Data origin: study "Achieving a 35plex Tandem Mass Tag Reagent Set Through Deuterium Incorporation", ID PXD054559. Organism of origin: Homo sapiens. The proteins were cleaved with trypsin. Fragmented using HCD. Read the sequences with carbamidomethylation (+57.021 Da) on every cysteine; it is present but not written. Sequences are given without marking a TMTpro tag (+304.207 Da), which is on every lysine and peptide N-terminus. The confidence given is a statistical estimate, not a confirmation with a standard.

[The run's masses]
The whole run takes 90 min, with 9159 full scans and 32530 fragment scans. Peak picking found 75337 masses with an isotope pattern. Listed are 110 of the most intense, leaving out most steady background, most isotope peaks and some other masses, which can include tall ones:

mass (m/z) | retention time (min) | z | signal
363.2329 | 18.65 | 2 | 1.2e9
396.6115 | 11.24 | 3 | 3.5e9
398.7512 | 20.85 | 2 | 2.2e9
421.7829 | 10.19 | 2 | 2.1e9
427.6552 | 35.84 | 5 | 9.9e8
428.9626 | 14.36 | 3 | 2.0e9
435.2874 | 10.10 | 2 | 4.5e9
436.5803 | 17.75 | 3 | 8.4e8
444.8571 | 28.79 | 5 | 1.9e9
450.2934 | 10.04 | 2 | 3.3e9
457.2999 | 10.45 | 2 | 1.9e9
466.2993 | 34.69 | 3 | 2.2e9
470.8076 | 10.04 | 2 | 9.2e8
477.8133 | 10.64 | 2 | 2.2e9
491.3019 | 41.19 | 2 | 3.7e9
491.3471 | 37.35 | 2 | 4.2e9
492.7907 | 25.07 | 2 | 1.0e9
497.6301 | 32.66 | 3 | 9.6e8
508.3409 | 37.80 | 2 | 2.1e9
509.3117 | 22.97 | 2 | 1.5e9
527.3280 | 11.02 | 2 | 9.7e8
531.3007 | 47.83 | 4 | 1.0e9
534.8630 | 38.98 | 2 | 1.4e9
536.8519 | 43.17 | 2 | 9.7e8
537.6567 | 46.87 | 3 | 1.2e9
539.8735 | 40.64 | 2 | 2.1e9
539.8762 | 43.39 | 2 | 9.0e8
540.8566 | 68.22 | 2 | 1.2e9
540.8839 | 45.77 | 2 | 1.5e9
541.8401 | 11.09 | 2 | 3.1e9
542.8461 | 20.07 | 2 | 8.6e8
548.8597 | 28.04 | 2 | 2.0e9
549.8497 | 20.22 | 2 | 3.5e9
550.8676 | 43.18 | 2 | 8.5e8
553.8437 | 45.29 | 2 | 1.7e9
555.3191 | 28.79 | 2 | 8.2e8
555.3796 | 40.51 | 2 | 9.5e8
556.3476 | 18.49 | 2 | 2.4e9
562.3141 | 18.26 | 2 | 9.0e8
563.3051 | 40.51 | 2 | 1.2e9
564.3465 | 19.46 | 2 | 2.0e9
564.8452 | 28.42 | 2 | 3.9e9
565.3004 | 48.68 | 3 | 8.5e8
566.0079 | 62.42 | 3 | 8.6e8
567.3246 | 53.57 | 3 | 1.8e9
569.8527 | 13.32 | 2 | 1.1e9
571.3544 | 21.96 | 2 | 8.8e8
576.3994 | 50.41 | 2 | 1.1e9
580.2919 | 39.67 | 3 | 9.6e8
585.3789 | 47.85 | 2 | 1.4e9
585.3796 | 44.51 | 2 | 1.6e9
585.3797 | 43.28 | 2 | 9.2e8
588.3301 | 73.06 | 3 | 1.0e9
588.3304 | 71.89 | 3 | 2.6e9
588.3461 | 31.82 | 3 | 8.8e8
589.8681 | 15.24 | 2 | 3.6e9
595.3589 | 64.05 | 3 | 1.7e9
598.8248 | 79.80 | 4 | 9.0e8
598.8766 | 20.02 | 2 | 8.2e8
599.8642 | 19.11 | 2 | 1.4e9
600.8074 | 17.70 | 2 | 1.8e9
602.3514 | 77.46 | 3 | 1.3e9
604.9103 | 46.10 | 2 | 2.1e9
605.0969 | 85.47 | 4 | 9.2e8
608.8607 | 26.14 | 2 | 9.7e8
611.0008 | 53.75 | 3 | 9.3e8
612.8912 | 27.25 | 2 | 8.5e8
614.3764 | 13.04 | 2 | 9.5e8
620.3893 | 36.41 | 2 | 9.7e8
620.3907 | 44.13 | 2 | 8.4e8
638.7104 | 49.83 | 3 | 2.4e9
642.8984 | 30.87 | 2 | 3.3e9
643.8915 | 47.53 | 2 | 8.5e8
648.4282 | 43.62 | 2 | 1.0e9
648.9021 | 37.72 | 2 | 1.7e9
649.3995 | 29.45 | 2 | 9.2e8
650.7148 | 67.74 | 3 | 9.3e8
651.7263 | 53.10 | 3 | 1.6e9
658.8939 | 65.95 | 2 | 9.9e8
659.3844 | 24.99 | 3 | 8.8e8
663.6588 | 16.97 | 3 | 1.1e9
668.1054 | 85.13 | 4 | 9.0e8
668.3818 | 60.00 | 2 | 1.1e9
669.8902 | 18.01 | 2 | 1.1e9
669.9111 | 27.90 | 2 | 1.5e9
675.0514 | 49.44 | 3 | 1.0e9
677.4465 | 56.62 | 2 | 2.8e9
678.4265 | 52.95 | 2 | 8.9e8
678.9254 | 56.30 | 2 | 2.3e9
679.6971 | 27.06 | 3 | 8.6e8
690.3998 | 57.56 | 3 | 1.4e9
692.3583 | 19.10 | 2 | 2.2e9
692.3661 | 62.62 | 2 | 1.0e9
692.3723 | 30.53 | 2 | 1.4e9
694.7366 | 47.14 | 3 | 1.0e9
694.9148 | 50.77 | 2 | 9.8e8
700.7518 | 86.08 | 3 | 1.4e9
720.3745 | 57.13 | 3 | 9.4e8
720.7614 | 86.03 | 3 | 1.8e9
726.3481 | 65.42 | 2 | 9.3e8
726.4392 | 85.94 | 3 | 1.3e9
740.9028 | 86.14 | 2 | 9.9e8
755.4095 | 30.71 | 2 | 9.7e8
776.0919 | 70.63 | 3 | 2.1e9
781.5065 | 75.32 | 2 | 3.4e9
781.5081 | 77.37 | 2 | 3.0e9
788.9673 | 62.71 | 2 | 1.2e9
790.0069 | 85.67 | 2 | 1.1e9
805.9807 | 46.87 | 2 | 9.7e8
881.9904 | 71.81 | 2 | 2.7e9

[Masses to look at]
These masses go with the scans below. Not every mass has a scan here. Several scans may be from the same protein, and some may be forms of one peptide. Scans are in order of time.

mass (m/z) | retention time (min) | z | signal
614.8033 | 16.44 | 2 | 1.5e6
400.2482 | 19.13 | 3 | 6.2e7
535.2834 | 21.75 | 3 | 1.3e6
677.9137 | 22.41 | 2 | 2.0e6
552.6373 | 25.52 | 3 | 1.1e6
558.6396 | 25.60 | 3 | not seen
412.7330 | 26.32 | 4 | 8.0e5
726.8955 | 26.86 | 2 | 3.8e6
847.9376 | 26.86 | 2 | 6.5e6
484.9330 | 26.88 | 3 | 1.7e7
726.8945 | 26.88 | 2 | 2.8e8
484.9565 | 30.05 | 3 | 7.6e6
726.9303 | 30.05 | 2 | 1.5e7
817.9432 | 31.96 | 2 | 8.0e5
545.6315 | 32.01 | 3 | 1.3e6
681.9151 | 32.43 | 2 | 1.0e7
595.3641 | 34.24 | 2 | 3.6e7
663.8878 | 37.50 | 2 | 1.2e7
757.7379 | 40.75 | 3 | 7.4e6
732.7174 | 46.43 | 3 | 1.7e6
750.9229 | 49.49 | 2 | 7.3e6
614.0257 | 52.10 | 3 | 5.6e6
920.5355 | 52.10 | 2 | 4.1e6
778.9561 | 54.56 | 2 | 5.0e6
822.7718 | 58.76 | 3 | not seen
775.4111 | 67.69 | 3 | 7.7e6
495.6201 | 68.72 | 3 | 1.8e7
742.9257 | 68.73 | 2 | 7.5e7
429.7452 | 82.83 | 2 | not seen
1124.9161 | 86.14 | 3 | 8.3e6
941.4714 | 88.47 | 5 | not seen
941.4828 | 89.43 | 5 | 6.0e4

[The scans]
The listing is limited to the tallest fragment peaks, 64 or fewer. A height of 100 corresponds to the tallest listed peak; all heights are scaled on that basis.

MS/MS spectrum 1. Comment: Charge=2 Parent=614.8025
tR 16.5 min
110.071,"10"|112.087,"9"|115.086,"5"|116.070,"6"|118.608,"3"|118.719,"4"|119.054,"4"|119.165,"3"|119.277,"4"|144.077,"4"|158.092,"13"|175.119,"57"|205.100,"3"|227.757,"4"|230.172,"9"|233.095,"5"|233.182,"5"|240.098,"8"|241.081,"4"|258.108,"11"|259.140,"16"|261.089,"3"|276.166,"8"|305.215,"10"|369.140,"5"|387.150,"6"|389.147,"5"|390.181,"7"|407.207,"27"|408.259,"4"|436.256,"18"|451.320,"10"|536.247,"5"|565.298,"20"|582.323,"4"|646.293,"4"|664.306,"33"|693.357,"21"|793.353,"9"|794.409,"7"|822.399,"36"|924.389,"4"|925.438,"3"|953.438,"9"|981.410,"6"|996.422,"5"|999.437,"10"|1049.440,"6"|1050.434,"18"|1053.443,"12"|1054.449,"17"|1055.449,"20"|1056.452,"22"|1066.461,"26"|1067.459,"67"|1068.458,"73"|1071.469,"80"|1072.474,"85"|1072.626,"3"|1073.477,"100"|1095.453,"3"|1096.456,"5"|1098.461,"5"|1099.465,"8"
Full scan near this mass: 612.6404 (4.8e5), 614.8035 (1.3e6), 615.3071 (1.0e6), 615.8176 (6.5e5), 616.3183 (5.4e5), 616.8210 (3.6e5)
Plausible peptides:
- MEQEMTR: confident
Fragment annotation:
mz,ion
175.119,y1 +R
276.166,y2 +T
407.207,y3 +M
536.247,y4 +E
664.306,y5 +Q
793.353,y6 +E
436.256,b1 +M
565.298,b2 +E
693.357,b3 +Q
822.399,b4 +E
953.438,b5 +M
158.092,y1-NH3
259.140,y2-NH3
390.181,y3-NH3
646.293,y5-H2O
408.259,a1
925.438,a5
369.140,internal-EQE-H2O
387.150,internal-EQE
389.147,internal-QEM
112.087,imm(R-NH3)
305.215,whole tag

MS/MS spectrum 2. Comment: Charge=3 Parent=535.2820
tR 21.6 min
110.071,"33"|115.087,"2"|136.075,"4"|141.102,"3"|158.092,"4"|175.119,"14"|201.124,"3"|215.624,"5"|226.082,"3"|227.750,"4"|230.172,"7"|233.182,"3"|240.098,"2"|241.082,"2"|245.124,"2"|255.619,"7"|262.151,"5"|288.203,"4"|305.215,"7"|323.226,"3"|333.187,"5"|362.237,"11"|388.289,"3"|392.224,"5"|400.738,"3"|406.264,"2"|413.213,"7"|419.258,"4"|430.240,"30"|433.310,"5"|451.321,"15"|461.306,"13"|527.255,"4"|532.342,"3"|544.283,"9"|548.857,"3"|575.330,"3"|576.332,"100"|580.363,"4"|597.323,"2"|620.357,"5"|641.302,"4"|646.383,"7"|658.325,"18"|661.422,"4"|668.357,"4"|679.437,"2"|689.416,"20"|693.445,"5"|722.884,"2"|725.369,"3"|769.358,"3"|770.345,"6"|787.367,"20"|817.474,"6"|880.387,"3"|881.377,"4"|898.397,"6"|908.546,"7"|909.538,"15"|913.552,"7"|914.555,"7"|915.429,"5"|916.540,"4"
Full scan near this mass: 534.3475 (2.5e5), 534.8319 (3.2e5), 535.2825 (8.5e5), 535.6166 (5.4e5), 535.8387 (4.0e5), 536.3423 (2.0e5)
Plausible peptides:
- GVDLQENNPASR: confident
Fragment annotation:
mz,ion
175.119,y1 +R
262.151,y2 +S
333.187,y3 +A
430.240,y4 +P
215.624,y4^2
544.283,y5 +N
658.325,y6 +N
787.367,y7 +E
915.429,y8 +Q
362.237,b1 +G
461.306,b2 +V
576.332,b3 +D
689.416,b4 +L
817.474,b5 +Q
158.092,y1-NH3
245.124,y2-NH3
413.213,y4-NH3
527.255,y5-NH3
641.302,y6-NH3
769.358,y7-H2O
770.345,y7-NH3
898.397,y8-NH3
433.310,a2
661.422,a4
305.215,whole tag

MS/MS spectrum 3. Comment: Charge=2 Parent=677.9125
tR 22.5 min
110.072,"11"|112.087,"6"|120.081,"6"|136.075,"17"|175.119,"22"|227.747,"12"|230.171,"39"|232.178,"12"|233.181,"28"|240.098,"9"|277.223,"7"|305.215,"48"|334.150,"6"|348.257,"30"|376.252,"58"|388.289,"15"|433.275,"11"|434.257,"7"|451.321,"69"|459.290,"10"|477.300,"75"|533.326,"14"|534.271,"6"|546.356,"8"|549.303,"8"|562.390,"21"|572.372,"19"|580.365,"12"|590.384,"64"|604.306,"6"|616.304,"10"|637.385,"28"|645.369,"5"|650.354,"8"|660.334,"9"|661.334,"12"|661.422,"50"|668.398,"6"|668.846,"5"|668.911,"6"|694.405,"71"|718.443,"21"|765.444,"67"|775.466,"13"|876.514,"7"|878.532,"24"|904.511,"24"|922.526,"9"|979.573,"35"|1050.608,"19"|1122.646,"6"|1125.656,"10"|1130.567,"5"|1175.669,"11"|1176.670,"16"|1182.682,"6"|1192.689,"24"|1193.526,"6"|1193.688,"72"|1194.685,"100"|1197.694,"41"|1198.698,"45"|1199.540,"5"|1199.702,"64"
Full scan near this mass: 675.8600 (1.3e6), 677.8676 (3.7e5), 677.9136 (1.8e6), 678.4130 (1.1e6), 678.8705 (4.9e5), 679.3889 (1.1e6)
Plausible peptides:
- ATIAGGEK: confident
Fragment annotation:
mz,ion
451.321,y1 +K
580.365,y2 +E
637.385,y3 +G
694.405,y4 +G
765.444,y5 +A
878.532,y6 +I
979.573,y7 +T
376.252,b1 +A
477.300,b2 +T
590.384,b3 +I
661.422,b4 +A
718.443,b5 +G
775.466,b6 +G
904.511,b7 +E
459.290,b2-H2O
572.372,b3-H2O
348.257,a1
562.390,a3
876.514,a7
668.911,p-H2O^2
305.215,whole tag

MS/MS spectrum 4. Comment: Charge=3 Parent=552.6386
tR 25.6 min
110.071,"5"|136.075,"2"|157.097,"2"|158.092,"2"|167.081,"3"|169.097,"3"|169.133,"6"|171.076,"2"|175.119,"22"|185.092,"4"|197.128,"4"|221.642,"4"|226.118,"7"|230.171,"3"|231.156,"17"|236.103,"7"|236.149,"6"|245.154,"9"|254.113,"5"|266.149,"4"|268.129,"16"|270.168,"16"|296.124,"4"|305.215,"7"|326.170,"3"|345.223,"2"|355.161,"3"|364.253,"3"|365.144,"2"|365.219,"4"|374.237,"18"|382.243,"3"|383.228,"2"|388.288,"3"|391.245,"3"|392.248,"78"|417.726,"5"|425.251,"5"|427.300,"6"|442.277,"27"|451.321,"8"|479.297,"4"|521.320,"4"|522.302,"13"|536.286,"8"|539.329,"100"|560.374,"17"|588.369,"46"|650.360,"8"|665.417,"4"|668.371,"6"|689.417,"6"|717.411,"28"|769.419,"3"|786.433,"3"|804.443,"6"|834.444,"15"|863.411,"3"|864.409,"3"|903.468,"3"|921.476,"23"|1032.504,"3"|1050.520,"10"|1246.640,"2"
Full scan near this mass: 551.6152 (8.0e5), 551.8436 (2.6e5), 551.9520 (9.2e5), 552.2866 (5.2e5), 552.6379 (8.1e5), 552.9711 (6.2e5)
Plausible peptides: no reliable match

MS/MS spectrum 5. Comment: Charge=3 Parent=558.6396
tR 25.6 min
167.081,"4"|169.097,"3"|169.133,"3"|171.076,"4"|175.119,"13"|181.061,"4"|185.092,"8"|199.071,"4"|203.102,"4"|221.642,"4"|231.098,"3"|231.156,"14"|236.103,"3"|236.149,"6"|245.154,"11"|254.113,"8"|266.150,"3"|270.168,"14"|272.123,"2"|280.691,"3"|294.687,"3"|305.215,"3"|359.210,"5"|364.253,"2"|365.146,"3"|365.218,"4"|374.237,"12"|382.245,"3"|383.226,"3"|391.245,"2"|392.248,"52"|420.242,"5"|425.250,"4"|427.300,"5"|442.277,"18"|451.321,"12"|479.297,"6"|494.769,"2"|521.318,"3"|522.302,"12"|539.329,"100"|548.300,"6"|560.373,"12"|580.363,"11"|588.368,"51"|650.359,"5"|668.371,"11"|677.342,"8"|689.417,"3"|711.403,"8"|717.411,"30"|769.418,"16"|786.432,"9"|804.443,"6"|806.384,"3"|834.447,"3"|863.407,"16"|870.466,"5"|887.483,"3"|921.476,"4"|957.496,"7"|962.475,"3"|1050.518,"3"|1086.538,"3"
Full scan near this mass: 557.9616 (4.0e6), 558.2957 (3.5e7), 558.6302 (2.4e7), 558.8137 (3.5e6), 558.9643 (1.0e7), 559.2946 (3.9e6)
Plausible peptides:
- SPVESTTEPPAVR: confident
Fragment annotation:
mz,ion
175.119,y1 +R
442.277,y4 +PAV
221.642,y4^2
539.329,y5 +P
270.168,y5^2
668.371,y6 +E
769.418,y7 +T
870.466,y8 +T
957.496,y9 +S
1086.538,y10 +E
392.248,b1 +S
588.368,b3 +PV
717.411,b4 +E
804.443,b5 +S
425.250,y4-NH3
522.302,y5-NH3
650.359,y6-H2O
786.432,b5-H2O
887.483,b6-H2O
364.253,a1
560.373,a3
689.417,a4
169.097,internal-PA
185.092,internal-TT-H2O
203.102,internal-TT
231.098,internal-TE
266.150,internal-PPA
365.218,internal-PPAV
305.215,whole tag
Probably mixed in: DQEEGVMEK/3 at m/z 558.30, with y1 451.321, b2 548.300, y2 580.363, b3 677.342, y3 711.403, b4 806.384, b5 863.407, b6 962.475

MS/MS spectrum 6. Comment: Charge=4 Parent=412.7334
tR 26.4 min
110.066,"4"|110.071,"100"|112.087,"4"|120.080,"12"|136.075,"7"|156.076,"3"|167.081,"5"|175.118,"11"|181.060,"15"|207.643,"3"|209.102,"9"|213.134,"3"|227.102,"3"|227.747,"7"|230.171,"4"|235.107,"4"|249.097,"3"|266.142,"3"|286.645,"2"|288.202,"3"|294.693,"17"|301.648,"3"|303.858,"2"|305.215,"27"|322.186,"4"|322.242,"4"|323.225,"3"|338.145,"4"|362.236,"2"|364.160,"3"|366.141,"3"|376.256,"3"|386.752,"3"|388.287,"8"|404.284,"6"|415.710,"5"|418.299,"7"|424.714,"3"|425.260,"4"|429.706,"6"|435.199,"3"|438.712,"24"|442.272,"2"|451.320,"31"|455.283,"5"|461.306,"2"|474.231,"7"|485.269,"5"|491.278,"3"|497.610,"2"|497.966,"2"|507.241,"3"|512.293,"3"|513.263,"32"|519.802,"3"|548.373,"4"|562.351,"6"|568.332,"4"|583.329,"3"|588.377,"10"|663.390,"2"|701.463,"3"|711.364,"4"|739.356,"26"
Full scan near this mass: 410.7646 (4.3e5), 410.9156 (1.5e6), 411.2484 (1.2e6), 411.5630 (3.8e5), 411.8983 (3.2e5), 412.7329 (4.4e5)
Plausible peptides: no reliable match

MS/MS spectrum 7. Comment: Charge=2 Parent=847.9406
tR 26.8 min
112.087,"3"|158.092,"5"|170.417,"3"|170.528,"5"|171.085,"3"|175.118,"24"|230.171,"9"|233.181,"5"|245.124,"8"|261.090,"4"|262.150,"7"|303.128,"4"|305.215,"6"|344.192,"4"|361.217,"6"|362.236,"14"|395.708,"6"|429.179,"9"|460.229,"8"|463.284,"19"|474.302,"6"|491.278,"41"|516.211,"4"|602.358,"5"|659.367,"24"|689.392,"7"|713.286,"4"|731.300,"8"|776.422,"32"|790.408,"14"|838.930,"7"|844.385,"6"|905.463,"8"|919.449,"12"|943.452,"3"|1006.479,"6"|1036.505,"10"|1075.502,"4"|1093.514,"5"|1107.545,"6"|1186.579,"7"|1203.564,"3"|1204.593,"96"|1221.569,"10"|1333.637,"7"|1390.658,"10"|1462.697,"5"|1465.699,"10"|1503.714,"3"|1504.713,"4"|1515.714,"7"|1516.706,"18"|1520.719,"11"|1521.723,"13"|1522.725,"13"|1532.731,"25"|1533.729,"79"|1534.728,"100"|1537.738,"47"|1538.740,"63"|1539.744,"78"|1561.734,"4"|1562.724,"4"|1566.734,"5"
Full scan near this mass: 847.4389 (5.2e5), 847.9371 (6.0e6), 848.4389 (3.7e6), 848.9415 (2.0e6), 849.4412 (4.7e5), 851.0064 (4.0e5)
Plausible peptides:
- GEPAMESSQIVSR: confident
Fragment annotation:
mz,ion
175.118,y1 +R
262.150,y2 +S
361.217,y3 +V
474.302,y4 +I
602.358,y5 +Q
689.392,y6 +S
776.422,y7 +S
905.463,y8 +E
1036.505,y9 +M
1107.545,y10 +A
1204.593,y11 +P
1333.637,y12 +E
362.236,b1 +G
491.278,b2 +E
659.367,b4 +PA
790.408,b5 +M
919.449,b6 +E
1006.479,b7 +S
1093.514,b8 +S
1221.569,b9 +Q
158.092,y1-NH3
245.124,y2-NH3
344.192,y3-NH3
1186.579,y11-H2O
1075.502,b8-H2O
1203.564,b9-H2O
1503.714,b12-NH3
463.284,a2
838.930,p-H2O^2
261.090,internal-ME
303.128,internal-SSQ
429.179,internal-EPAM
516.211,internal-PAMES
112.087,imm(R-NH3)
305.215,whole tag
1504.713,b12-NH3+i

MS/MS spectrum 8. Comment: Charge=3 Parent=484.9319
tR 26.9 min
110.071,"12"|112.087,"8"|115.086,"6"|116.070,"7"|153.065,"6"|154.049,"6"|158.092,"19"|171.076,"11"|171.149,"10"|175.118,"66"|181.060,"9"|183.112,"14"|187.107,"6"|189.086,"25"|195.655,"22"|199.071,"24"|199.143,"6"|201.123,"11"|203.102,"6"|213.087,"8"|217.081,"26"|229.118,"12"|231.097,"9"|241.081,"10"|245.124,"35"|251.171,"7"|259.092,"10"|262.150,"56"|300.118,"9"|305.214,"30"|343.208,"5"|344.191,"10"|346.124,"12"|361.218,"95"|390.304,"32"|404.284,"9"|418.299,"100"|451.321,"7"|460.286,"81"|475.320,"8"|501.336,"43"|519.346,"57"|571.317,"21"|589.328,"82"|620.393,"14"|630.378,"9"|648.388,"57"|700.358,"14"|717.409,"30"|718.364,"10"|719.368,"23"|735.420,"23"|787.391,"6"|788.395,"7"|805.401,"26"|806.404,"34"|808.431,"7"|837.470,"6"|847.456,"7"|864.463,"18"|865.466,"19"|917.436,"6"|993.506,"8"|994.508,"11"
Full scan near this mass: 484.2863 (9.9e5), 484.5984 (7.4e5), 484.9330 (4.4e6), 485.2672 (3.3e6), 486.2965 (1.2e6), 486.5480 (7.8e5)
Plausible peptides:
- ITESEEVVSR: confident
Fragment annotation:
mz,ion
175.118,y1 +R
262.150,y2 +S
361.218,y3 +V
460.286,y4 +V
589.328,y5 +E
718.364,y6 +E
805.401,y7 +S
418.299,b1 +I
519.346,b2 +T
648.388,b3 +E
735.420,b4 +S
864.463,b5 +E
993.506,b6 +E
158.092,y1-NH3
245.124,y2-NH3
343.208,y3-H2O
344.191,y3-NH3
571.317,y5-H2O
700.358,y6-H2O
787.391,y7-H2O
501.336,b2-H2O
630.378,b3-H2O
717.409,b4-H2O
390.304,a1
620.393,a3
171.149,internal-VV-CO
187.107,internal-VS
189.086,internal-ES-CO
199.071,internal-ES-H2O
199.143,internal-VV
201.123,internal-EV-CO
203.102,internal-TE-CO
213.087,internal-TE-H2O
217.081,internal-ES
229.118,internal-EV
231.097,internal-TE
241.081,internal-EE-H2O
259.092,internal-EE
346.124,internal-ESE
112.087,imm(R-NH3)
305.214,whole tag
865.466,b5+i

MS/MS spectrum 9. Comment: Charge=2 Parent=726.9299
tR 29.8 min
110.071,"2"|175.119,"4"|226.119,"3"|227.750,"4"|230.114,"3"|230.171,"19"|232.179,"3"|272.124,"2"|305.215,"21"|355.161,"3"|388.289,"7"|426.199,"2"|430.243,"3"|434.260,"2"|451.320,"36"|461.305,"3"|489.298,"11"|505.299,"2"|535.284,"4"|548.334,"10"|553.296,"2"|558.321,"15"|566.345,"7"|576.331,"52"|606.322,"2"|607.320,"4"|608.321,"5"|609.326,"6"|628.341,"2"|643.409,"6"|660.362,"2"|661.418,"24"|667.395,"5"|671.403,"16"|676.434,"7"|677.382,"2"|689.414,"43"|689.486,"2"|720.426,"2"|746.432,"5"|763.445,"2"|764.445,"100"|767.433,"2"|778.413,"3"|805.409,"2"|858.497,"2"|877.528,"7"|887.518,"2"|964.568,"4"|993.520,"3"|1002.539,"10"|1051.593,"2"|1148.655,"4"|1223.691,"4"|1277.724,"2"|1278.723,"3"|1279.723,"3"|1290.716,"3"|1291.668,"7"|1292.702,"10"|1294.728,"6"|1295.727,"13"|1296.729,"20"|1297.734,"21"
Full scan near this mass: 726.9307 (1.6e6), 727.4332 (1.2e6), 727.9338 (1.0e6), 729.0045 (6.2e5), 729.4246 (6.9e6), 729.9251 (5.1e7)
Plausible peptides:
- PSSIPTDK: confident
Fragment annotation:
mz,ion
451.320,y1 +K
566.345,y2 +D
667.395,y3 +T
764.445,y4 +P
877.528,y5 +I
964.568,y6 +S
1051.593,y7 +S
489.298,b2 +PS
576.331,b3 +S
689.414,b4 +I
887.518,b6 +PT
1002.539,b7 +D
746.432,y4-H2O
558.321,b3-H2O
671.403,b4-H2O
461.305,a2
548.334,a3
661.418,a4
305.215,whole tag

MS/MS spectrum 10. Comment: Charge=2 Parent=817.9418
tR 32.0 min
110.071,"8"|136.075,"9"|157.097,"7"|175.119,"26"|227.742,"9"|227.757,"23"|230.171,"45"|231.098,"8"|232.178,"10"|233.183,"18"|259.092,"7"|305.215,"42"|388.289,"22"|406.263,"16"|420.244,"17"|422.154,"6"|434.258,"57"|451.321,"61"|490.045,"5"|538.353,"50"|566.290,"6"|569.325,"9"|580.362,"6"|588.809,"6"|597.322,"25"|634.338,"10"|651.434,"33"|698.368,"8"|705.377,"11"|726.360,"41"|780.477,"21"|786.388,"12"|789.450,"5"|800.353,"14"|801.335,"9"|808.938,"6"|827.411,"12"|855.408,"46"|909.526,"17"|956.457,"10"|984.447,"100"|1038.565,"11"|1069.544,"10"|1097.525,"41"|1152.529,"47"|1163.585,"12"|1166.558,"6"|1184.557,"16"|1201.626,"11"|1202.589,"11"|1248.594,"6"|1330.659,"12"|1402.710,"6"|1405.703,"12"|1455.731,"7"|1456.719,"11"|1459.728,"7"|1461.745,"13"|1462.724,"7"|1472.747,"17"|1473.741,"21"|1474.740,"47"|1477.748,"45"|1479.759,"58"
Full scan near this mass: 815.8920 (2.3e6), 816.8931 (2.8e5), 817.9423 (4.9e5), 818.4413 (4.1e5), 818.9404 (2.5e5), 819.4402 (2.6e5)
Plausible peptides:
- EYEEEISK: confident
Fragment annotation:
mz,ion
451.321,y1 +K
538.353,y2 +S
651.434,y3 +I
780.477,y4 +E
909.526,y5 +E
1038.565,y6 +E
1201.626,y7 +Y
434.258,b1 +E
597.322,b2 +Y
726.360,b3 +E
855.408,b4 +E
984.447,b5 +E
1097.525,b6 +I
1184.557,b7 +S
1166.558,b7-H2O
406.263,a1
569.325,a2
698.368,a3
827.411,a4
956.457,a5
1069.544,a6
808.938,p-H2O^2
231.098,internal-EE-CO
259.092,internal-EE
422.154,internal-YEE
136.075,imm(Y)
305.215,whole tag

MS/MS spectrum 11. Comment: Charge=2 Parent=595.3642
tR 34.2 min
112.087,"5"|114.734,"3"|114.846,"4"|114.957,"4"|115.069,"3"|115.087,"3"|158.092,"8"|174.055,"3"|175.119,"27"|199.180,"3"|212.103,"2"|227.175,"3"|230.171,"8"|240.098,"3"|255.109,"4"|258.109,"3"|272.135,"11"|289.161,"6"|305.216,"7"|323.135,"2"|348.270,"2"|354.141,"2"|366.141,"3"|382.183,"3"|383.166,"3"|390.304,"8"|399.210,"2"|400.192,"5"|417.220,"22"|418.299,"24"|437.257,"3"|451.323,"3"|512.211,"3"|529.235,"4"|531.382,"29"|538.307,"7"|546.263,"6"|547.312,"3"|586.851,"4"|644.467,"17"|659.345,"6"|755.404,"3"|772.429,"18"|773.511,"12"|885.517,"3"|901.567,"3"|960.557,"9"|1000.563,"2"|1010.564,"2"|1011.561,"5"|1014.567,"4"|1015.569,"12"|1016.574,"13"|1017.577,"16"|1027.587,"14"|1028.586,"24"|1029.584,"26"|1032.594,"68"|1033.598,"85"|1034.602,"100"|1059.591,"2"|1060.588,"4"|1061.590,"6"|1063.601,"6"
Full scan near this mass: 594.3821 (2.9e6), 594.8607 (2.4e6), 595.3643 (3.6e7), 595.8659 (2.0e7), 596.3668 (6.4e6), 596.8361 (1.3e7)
Plausible peptides:
- ILIEQNR: confident
Fragment annotation:
mz,ion
175.119,y1 +R
289.161,y2 +N
417.220,y3 +Q
546.263,y4 +E
659.345,y5 +I
772.429,y6 +L
418.299,b1 +I
531.382,b2 +L
644.467,b3 +I
773.511,b4 +E
901.567,b5 +Q
158.092,y1-NH3
272.135,y2-NH3
399.210,y3-H2O
400.192,y3-NH3
529.235,y4-NH3
755.404,y6-NH3
390.304,a1
586.851,p-NH3^2
112.087,imm(R-NH3)
305.216,whole tag

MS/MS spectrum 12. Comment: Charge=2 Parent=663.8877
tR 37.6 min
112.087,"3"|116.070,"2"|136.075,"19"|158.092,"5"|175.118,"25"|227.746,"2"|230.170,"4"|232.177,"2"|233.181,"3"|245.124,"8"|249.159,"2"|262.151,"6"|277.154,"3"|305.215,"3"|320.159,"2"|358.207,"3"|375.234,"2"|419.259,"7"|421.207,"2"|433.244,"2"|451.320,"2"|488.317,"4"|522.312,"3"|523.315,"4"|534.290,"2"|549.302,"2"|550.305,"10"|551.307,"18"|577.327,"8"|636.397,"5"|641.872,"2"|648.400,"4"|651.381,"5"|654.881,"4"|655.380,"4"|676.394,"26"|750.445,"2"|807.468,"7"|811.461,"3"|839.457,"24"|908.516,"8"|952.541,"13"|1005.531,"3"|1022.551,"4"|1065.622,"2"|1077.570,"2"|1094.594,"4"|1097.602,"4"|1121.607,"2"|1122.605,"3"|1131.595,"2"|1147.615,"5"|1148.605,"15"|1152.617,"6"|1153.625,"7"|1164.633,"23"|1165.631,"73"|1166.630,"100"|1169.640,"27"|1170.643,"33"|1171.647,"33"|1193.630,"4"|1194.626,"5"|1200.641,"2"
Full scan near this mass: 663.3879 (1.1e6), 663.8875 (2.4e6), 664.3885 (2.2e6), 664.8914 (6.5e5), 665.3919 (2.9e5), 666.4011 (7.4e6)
Plausible peptides:
- NTGVYLISR: confident
Fragment annotation:
mz,ion
175.118,y1 +R
262.151,y2 +S
375.234,y3 +I
488.317,y4 +L
651.381,y5 +Y
750.445,y6 +V
807.468,y7 +G
908.516,y8 +T
419.259,b1 +N
577.327,b3 +TG
676.394,b4 +V
839.457,b5 +Y
952.541,b6 +L
1065.622,b7 +I
158.092,y1-NH3
245.124,y2-NH3
358.207,y3-NH3
648.400,a4
811.461,a5
654.881,p-H2O^2
655.380,p-NH3^2
320.159,internal-GVY
421.207,internal-TGVY
433.244,internal-GVYL
112.087,imm(R-NH3)
136.075,imm(Y)
305.215,whole tag

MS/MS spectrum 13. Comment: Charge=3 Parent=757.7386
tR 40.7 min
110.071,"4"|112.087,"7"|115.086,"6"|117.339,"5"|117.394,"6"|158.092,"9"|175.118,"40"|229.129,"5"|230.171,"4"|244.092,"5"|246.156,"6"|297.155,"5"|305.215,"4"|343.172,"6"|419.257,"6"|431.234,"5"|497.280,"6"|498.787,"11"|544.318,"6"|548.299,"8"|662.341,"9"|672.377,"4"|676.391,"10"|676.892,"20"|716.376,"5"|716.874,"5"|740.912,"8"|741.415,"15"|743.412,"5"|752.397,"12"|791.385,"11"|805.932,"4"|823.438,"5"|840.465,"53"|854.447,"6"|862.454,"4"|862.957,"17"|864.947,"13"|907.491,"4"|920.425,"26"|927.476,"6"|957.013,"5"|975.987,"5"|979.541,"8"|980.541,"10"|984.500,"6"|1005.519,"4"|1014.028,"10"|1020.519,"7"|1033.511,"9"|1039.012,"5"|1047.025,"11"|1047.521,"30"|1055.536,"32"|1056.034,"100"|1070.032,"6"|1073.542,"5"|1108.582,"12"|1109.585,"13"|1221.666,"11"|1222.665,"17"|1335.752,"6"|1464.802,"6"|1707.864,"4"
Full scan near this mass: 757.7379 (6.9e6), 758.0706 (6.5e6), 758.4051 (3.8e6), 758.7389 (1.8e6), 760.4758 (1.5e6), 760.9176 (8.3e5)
Plausible peptides:
- NENEEILERPAQLANAR: confident
Fragment annotation:
mz,ion
175.118,y1 +R
246.156,y2 +A
431.234,y4 +AN
544.318,y5 +L
672.377,y6 +Q
743.412,y7 +A
840.465,y8 +P
498.787,y9^2 +R
676.391,y12^2 +ILE
740.912,y13^2 +E
862.454,y15^2 +NE
419.257,b1 +N
548.299,b2 +E
662.341,b3 +N
791.385,b4 +E
920.425,b5 +E
1033.511,b6 +I
716.376,b9^2 +LER
158.092,y1-NH3
229.129,y2-NH3
343.172,y3-NH3
823.438,y8-NH3
979.541,y9-NH3
1108.582,y10-NH3
1221.666,y11-NH3
1005.519,a6
297.155,internal-PAQ
112.087,imm(R-NH3)
305.215,whole tag
716.874,b9^2+i
1109.585,y10-NH3+i

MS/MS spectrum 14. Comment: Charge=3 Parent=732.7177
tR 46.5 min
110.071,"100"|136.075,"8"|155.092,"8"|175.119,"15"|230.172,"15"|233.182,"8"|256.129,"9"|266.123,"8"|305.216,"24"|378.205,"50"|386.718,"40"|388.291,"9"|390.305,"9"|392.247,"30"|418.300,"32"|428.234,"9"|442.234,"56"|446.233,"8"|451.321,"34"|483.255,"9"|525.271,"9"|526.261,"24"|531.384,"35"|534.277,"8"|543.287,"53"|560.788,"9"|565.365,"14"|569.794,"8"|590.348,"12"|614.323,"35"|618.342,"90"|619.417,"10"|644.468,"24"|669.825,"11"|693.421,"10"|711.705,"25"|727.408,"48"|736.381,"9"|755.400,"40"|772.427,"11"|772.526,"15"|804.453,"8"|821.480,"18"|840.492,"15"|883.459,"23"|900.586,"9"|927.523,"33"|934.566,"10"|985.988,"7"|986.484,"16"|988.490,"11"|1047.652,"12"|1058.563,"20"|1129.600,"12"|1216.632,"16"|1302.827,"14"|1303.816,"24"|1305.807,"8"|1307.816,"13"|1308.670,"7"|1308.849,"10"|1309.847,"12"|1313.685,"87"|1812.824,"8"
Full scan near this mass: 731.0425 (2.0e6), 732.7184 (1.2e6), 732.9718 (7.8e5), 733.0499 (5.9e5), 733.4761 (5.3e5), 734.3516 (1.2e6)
Plausible peptides:
- SPEHQPSAMSLLAPPSSR: confident
Fragment annotation:
mz,ion
175.119,y1 +R
446.233,y4 +PSS
543.287,y5 +P
614.323,y6 +A
727.408,y7 +L
840.492,y8 +L
927.523,y9 +S
1058.563,y10 +M
1129.600,y11 +A
1216.632,y12 +S
1313.685,y13 +P
392.247,b1 +S
618.342,b3 +PE
755.400,b4 +H
378.205,b4^2
883.459,b5 +Q
442.234,b5^2
534.277,b7^2 +PS
569.794,b8^2 +A
525.271,y5-H2O
526.261,y5-NH3
560.788,b8-H2O^2
669.825,b10-H2O^2
590.348,a3
256.129,internal-PSA
266.123,internal-HQ
110.071,imm(H)
305.216,whole tag

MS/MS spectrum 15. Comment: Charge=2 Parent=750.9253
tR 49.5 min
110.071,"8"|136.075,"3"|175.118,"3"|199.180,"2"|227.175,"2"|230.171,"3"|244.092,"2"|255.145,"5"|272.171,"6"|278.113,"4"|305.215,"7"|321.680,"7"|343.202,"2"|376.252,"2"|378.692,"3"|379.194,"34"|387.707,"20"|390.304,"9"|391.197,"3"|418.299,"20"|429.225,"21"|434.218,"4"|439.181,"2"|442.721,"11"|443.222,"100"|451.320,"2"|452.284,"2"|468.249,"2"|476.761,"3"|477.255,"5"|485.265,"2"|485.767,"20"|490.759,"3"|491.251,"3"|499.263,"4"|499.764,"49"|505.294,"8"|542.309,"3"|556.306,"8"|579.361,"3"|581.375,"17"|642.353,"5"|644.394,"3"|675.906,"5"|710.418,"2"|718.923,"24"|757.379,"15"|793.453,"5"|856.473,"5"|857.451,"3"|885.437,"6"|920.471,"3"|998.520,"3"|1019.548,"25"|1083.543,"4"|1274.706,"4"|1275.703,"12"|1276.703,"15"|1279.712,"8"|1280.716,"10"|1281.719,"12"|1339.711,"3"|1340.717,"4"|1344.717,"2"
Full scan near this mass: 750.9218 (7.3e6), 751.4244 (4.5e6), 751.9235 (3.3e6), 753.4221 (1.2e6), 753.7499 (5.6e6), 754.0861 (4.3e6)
Plausible peptides:
- LPEM(+15.99)EPLVPR: confident
Fragment annotation:
mz,ion
175.118,y1 +R
272.171,y2 +P
581.375,y5 +PLV
710.418,y6 +E
857.451,y7 +M(+15.99)
429.225,y7^2
1083.543,y9 +PE
418.299,b1 +L
644.394,b3 +PE
920.471,b5 +M(+15.99)E
255.145,y2-NH3
793.453,y7-CH4SO
1019.548,y9-CH4SO
856.473,b5-CH4SO
390.304,a1
718.923,p-CH4SO^2
305.215,whole tag

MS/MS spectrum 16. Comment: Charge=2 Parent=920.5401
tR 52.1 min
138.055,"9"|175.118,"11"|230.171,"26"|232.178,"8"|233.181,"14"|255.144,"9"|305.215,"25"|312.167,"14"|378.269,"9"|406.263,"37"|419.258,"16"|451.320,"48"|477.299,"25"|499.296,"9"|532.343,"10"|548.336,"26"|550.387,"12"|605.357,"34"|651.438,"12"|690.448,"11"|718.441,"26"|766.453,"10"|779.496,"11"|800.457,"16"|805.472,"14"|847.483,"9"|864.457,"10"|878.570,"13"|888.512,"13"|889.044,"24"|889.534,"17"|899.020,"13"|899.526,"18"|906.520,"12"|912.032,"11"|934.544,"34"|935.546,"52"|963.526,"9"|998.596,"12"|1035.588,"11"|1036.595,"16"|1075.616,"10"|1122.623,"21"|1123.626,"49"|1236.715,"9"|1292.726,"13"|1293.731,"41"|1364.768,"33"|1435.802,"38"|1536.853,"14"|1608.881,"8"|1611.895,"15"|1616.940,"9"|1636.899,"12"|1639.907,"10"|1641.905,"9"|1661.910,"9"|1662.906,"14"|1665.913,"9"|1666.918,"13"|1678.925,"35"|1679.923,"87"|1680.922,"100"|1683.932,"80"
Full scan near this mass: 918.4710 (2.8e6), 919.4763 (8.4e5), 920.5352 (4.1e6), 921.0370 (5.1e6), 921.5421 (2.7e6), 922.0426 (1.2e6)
Plausible peptides:
- TAAGISTPAPVAGLGPR: probable
Fragment annotation:
mz,ion
175.118,y1 +R
499.296,y5
766.453,y8 +PVA
934.544,y10 +PA
1035.588,y11 +T
1122.623,y12 +S
1292.726,y14 +GI
406.263,b1 +T
477.299,b2 +A
548.336,b3 +A
605.357,b4 +G
718.441,b5 +I
805.472,b6 +S
906.520,b7 +T
255.144,y2-NH3
312.167,y3-NH3
888.512,b7-H2O
378.269,a1
690.448,a5
305.215,whole tag

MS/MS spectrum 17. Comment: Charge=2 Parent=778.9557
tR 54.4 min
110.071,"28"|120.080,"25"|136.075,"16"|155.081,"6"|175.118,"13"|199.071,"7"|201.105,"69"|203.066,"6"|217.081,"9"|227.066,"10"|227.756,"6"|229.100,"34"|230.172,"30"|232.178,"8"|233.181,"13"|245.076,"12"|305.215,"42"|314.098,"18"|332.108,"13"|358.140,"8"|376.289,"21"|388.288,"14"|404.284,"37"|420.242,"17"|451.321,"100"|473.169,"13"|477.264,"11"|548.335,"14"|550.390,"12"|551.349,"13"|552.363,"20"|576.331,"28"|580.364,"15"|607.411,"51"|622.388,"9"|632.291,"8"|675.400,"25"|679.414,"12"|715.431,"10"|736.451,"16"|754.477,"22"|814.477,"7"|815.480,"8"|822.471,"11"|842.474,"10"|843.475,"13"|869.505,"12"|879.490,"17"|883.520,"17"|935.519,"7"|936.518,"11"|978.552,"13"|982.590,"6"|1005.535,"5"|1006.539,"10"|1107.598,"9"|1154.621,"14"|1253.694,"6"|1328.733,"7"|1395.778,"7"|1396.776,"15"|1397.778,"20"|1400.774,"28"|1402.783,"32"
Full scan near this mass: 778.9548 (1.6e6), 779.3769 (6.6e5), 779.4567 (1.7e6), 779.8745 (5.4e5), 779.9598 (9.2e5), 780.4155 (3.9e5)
Plausible peptides:
- VFAGYYTK: confident
Fragment annotation:
mz,ion
451.321,y1 +K
552.363,y2 +T
715.431,y3 +Y
935.519,y5 +GY
1006.539,y6 +A
404.284,b1 +V
551.349,b2 +F
622.388,b3 +A
679.414,b4 +G
842.474,b5 +Y
1005.535,b6 +Y
376.289,a1
814.477,a5
120.080,imm(F)
136.075,imm(Y)
305.215,whole tag

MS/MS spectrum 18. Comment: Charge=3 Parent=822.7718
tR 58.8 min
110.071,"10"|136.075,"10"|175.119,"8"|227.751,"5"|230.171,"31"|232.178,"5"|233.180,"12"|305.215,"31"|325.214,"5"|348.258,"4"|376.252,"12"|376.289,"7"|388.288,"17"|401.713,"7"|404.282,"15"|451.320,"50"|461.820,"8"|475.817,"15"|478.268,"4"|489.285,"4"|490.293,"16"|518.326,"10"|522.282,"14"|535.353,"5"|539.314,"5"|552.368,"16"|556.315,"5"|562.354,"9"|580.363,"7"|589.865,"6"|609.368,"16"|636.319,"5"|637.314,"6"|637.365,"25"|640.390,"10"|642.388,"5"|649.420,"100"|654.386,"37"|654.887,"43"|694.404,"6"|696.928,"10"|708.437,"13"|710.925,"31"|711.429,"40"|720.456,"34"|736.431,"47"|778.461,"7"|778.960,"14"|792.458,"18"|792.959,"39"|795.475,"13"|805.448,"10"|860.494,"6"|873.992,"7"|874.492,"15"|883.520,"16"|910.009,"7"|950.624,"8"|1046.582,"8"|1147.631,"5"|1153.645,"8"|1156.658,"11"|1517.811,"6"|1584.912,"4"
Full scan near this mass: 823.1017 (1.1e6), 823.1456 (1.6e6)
Plausible peptides:
- HSLCLQMQVEELNEK: probable
Fragment annotation:
mz,ion
451.320,y1 +K
580.363,y2 +E
694.404,y3 +N
642.388,b3 +HSL
401.713,b4^2 +C
522.282,b6^2 +LQ
562.354,y2-H2O
110.071,imm(H)
305.215,whole tag
Probably mixed in: VNKPMELYYAPTK/3 at m/z 822.81, with b2 518.326, y2 552.368, y3 649.420, y4 720.456, y5 883.520, b3 950.624, y6 1046.582

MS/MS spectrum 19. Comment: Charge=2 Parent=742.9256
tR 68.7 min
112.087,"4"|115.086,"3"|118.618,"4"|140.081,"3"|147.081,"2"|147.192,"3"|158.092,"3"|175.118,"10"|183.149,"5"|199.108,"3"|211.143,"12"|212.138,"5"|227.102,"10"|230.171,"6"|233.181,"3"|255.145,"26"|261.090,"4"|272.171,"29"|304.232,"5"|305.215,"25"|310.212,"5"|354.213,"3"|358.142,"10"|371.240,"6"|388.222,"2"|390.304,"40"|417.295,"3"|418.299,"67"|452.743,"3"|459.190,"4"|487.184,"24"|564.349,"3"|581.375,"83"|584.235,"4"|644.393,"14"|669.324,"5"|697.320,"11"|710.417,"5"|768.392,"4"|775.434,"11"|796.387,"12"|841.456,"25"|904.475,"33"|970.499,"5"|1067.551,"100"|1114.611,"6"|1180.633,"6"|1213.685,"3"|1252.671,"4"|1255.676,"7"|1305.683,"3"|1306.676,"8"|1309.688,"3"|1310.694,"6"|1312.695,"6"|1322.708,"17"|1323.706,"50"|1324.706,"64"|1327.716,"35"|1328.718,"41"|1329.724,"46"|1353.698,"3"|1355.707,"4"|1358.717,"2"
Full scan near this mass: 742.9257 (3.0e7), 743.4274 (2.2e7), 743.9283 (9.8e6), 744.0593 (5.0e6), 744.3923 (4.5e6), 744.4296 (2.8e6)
Against scan 15, this peptide measures about 16.00 Da lighter. Shared peaks include that scan's b1, b3, y1, y2, y5 and y6. Shifted by that mass: scan 15's b5 to 904.475, y7 to 841.456, y9 to 1067.551.
Plausible peptides:
- LPEMEPLVPR: confident
Fragment annotation:
mz,ion
175.118,y1 +R
272.171,y2 +P
371.240,y3 +V
581.375,y5 +PL
710.417,y6 +E
841.456,y7 +M
970.499,y8 +E
1067.551,y9 +P
418.299,b1 +L
644.393,b3 +PE
775.434,b4 +M
904.475,b5 +E
1114.611,b7 +PL
1213.685,b8 +V
158.092,y1-NH3
255.145,y2-NH3
354.213,y3-NH3
564.349,y5-NH3
390.304,a1
183.149,internal-PL-CO
199.108,internal-PE-CO
211.143,internal-PL
227.102,internal-PE
261.090,internal-EM
310.212,internal-PLV
358.142,internal-PEM
487.184,internal-PEME
584.235,internal-PEMEP
697.320,internal-PEMEPL
112.087,imm(R-NH3)
305.215,whole tag

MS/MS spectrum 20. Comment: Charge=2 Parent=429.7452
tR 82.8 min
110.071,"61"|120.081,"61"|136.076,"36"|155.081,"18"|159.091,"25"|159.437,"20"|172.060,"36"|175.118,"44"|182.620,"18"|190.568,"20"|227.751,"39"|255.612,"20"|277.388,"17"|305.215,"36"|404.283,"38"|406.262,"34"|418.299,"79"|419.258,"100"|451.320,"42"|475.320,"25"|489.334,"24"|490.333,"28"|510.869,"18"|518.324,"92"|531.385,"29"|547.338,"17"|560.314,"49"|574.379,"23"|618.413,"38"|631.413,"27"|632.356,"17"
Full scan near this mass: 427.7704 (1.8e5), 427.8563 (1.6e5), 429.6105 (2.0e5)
Plausible peptides: unidentified

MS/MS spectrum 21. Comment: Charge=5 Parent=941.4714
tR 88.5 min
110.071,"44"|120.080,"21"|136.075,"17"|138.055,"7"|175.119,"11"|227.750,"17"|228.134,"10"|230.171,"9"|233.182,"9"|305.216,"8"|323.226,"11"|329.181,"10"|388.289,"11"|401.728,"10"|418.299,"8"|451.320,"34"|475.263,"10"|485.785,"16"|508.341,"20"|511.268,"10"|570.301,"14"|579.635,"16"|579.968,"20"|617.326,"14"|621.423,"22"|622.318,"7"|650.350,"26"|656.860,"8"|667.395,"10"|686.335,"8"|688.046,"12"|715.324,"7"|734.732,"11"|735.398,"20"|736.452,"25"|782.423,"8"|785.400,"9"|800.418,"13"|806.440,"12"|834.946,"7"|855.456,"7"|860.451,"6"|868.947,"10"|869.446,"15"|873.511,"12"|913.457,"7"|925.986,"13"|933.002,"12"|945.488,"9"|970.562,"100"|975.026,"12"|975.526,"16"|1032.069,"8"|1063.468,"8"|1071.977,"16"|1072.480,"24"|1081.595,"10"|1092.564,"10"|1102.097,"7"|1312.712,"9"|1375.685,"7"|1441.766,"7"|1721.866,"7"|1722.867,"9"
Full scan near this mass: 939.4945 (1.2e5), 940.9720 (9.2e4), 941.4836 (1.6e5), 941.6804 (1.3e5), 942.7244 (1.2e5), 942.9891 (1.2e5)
Plausible peptides:
- LVLGTHTSDEQN(+0.98)HLVIASVQLPNDDAQFDASHYDSEK: unlikely
- LVLGTHTSDEQNHLVIASVQLPN(+0.98)DDAQFDASHYDSEK: unlikely
- LVLGTHTSDEQ(+0.98)NHLVIASVQLPNDDAQFDASHYDSEK: unlikely
- LVLGTHTSDEQNHLVIASVQLPNDDAQFDASHYDSEK at M+1: unlikely
Fragment annotation under the best match:
mz,ion
451.320,y1 +K
667.395,y3 +SE
782.423,y4 +D
945.488,y5 +Y
1071.977,y16^2
418.299,b1 +L
869.446,b13^2
579.968,b13^3
925.986,b14^2 +L
975.526,b15^2 +V
1032.069,b16^2 +I
1063.468,y16-NH3^2
860.451,b13-H2O^2
1102.097,b18-H2O^2
110.071,imm(H)
120.080,imm(F)
136.075,imm(Y)
305.216,whole tag
1072.480,y16^2+i

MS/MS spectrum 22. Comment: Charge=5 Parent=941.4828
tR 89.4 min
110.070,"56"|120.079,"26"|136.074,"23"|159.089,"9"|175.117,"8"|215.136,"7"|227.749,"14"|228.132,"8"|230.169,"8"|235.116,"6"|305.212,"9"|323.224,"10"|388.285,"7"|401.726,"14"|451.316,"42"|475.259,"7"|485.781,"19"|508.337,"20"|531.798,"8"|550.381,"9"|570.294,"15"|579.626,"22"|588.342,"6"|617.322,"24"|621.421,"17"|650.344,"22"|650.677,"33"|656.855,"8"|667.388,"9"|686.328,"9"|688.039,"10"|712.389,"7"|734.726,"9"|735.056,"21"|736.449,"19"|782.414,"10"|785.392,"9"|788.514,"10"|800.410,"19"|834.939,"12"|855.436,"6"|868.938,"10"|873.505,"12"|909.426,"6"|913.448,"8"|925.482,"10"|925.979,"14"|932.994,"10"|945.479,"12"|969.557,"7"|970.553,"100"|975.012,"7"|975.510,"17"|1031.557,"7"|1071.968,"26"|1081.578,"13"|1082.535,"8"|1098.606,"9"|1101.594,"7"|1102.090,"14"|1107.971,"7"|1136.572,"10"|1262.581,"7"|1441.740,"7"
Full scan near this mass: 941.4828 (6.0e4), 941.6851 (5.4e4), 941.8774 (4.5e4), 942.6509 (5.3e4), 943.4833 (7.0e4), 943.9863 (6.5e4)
Plausible peptides:
- LVLGTHTSDEQNHLVIASVQLPNDDAQFDASHYDSEK at M+1: probable
Fragment annotation:
mz,ion
451.316,y1 +K
667.388,y3 +SE
782.414,y4 +D
945.479,y5 +Y
1082.535,y6 +H
1071.968,y16^2
788.514,b5
800.410,b12^2
868.938,b13^2 +H
579.626,b13^3
925.482,b14^2 +L
617.322,b14^3
975.012,b15^2 +V
650.344,b15^3
1031.557,b16^2 +I
688.039,b16^3
1101.594,b18-H2O^2
110.070,imm(H)
120.079,imm(F)
136.074,imm(Y)
305.212,whole tag
650.677,b15^3+i
925.979,b14^2+i
975.510,b15^2+i
1102.090,b18-H2O^2+i

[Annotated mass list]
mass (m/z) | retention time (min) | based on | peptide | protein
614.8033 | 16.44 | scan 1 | MEQEMTR | CIT
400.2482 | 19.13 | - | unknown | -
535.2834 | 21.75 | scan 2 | GVDLQENNPASR | RAB5C
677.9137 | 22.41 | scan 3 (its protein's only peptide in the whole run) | ATIAGGEK | H2AZ2 (rests on one peptide)
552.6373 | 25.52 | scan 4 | unknown | -
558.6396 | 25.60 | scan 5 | SPVESTTEPPAVR | SEC24C
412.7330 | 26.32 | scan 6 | unknown | -
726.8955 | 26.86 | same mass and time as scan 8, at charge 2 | ITESEEVVSR | LMNA
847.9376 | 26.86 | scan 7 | GEPAMESSQIVSR | PCM1
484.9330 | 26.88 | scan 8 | ITESEEVVSR | LMNA
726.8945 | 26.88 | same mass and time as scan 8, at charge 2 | ITESEEVVSR | LMNA
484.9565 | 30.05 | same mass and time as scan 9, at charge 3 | PSSIPTDK | PLOD2
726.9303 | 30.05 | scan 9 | PSSIPTDK | PLOD2
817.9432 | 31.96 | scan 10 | EYEEEISK | OGDH (or a close relative)
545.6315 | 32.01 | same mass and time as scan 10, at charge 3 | EYEEEISK | OGDH (or a close relative)
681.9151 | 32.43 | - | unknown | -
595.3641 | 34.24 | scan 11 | ILIEQNR | PLOD2
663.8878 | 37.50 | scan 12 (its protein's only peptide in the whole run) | NTGVYLISR | UGT8 (rests on one peptide)
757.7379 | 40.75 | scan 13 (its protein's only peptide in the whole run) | NENEEILERPAQLANAR | LIMA1 (rests on one peptide)
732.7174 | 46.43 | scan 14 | SPEHQPSAMSLLAPPSSR | CIT
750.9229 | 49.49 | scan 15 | LPEM(+15.99)EPLVPR | PCM1
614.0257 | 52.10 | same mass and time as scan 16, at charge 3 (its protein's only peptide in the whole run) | TAAGISTPAPVAGLGPR | FAM8A1 (rests on one peptide)
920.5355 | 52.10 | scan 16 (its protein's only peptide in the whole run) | TAAGISTPAPVAGLGPR | FAM8A1 (rests on one peptide)
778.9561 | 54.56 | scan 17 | VFAGYYTK | PLOD2
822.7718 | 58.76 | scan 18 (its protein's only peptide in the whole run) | HSLCLQMQVEELNEK | MCUB (rests on one peptide)
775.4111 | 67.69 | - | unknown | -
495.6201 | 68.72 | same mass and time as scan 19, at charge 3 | LPEMEPLVPR | PCM1
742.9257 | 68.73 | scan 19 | LPEMEPLVPR | PCM1
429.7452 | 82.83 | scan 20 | unknown | -
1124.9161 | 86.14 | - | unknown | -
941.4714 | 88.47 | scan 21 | LVLGTHTSDEQN(+0.98)HLVIASVQLPNDDAQFDASHYDSEK (only a guess) | RBBP4, if the peptide is right
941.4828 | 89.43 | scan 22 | LVLGTHTSDEQNHLVIASVQLPNDDAQFDASHYDSEK at M+1 | RBBP4

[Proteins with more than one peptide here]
- Scans 1 and 14: 2 peptides of Citron Rho-interacting kinase (CIT, O14578). These scans cover residues 468-474 and 1322-1339 of its 2027 residues.
- Scans 7, 15 and 19: 2 peptides of Pericentriolar material 1 protein (PCM1, Q15154). These scans cover residues 196-208 and 1908-1917 of its 2024 residues.
- Scans 9, 11 and 17: 3 peptides of Procollagen-lysine,2-oxoglutarate 5-dioxygenase 2 (PLOD2, O00469). These scans cover residues 31-38, 405-411 and 637-644 of its 737 residues.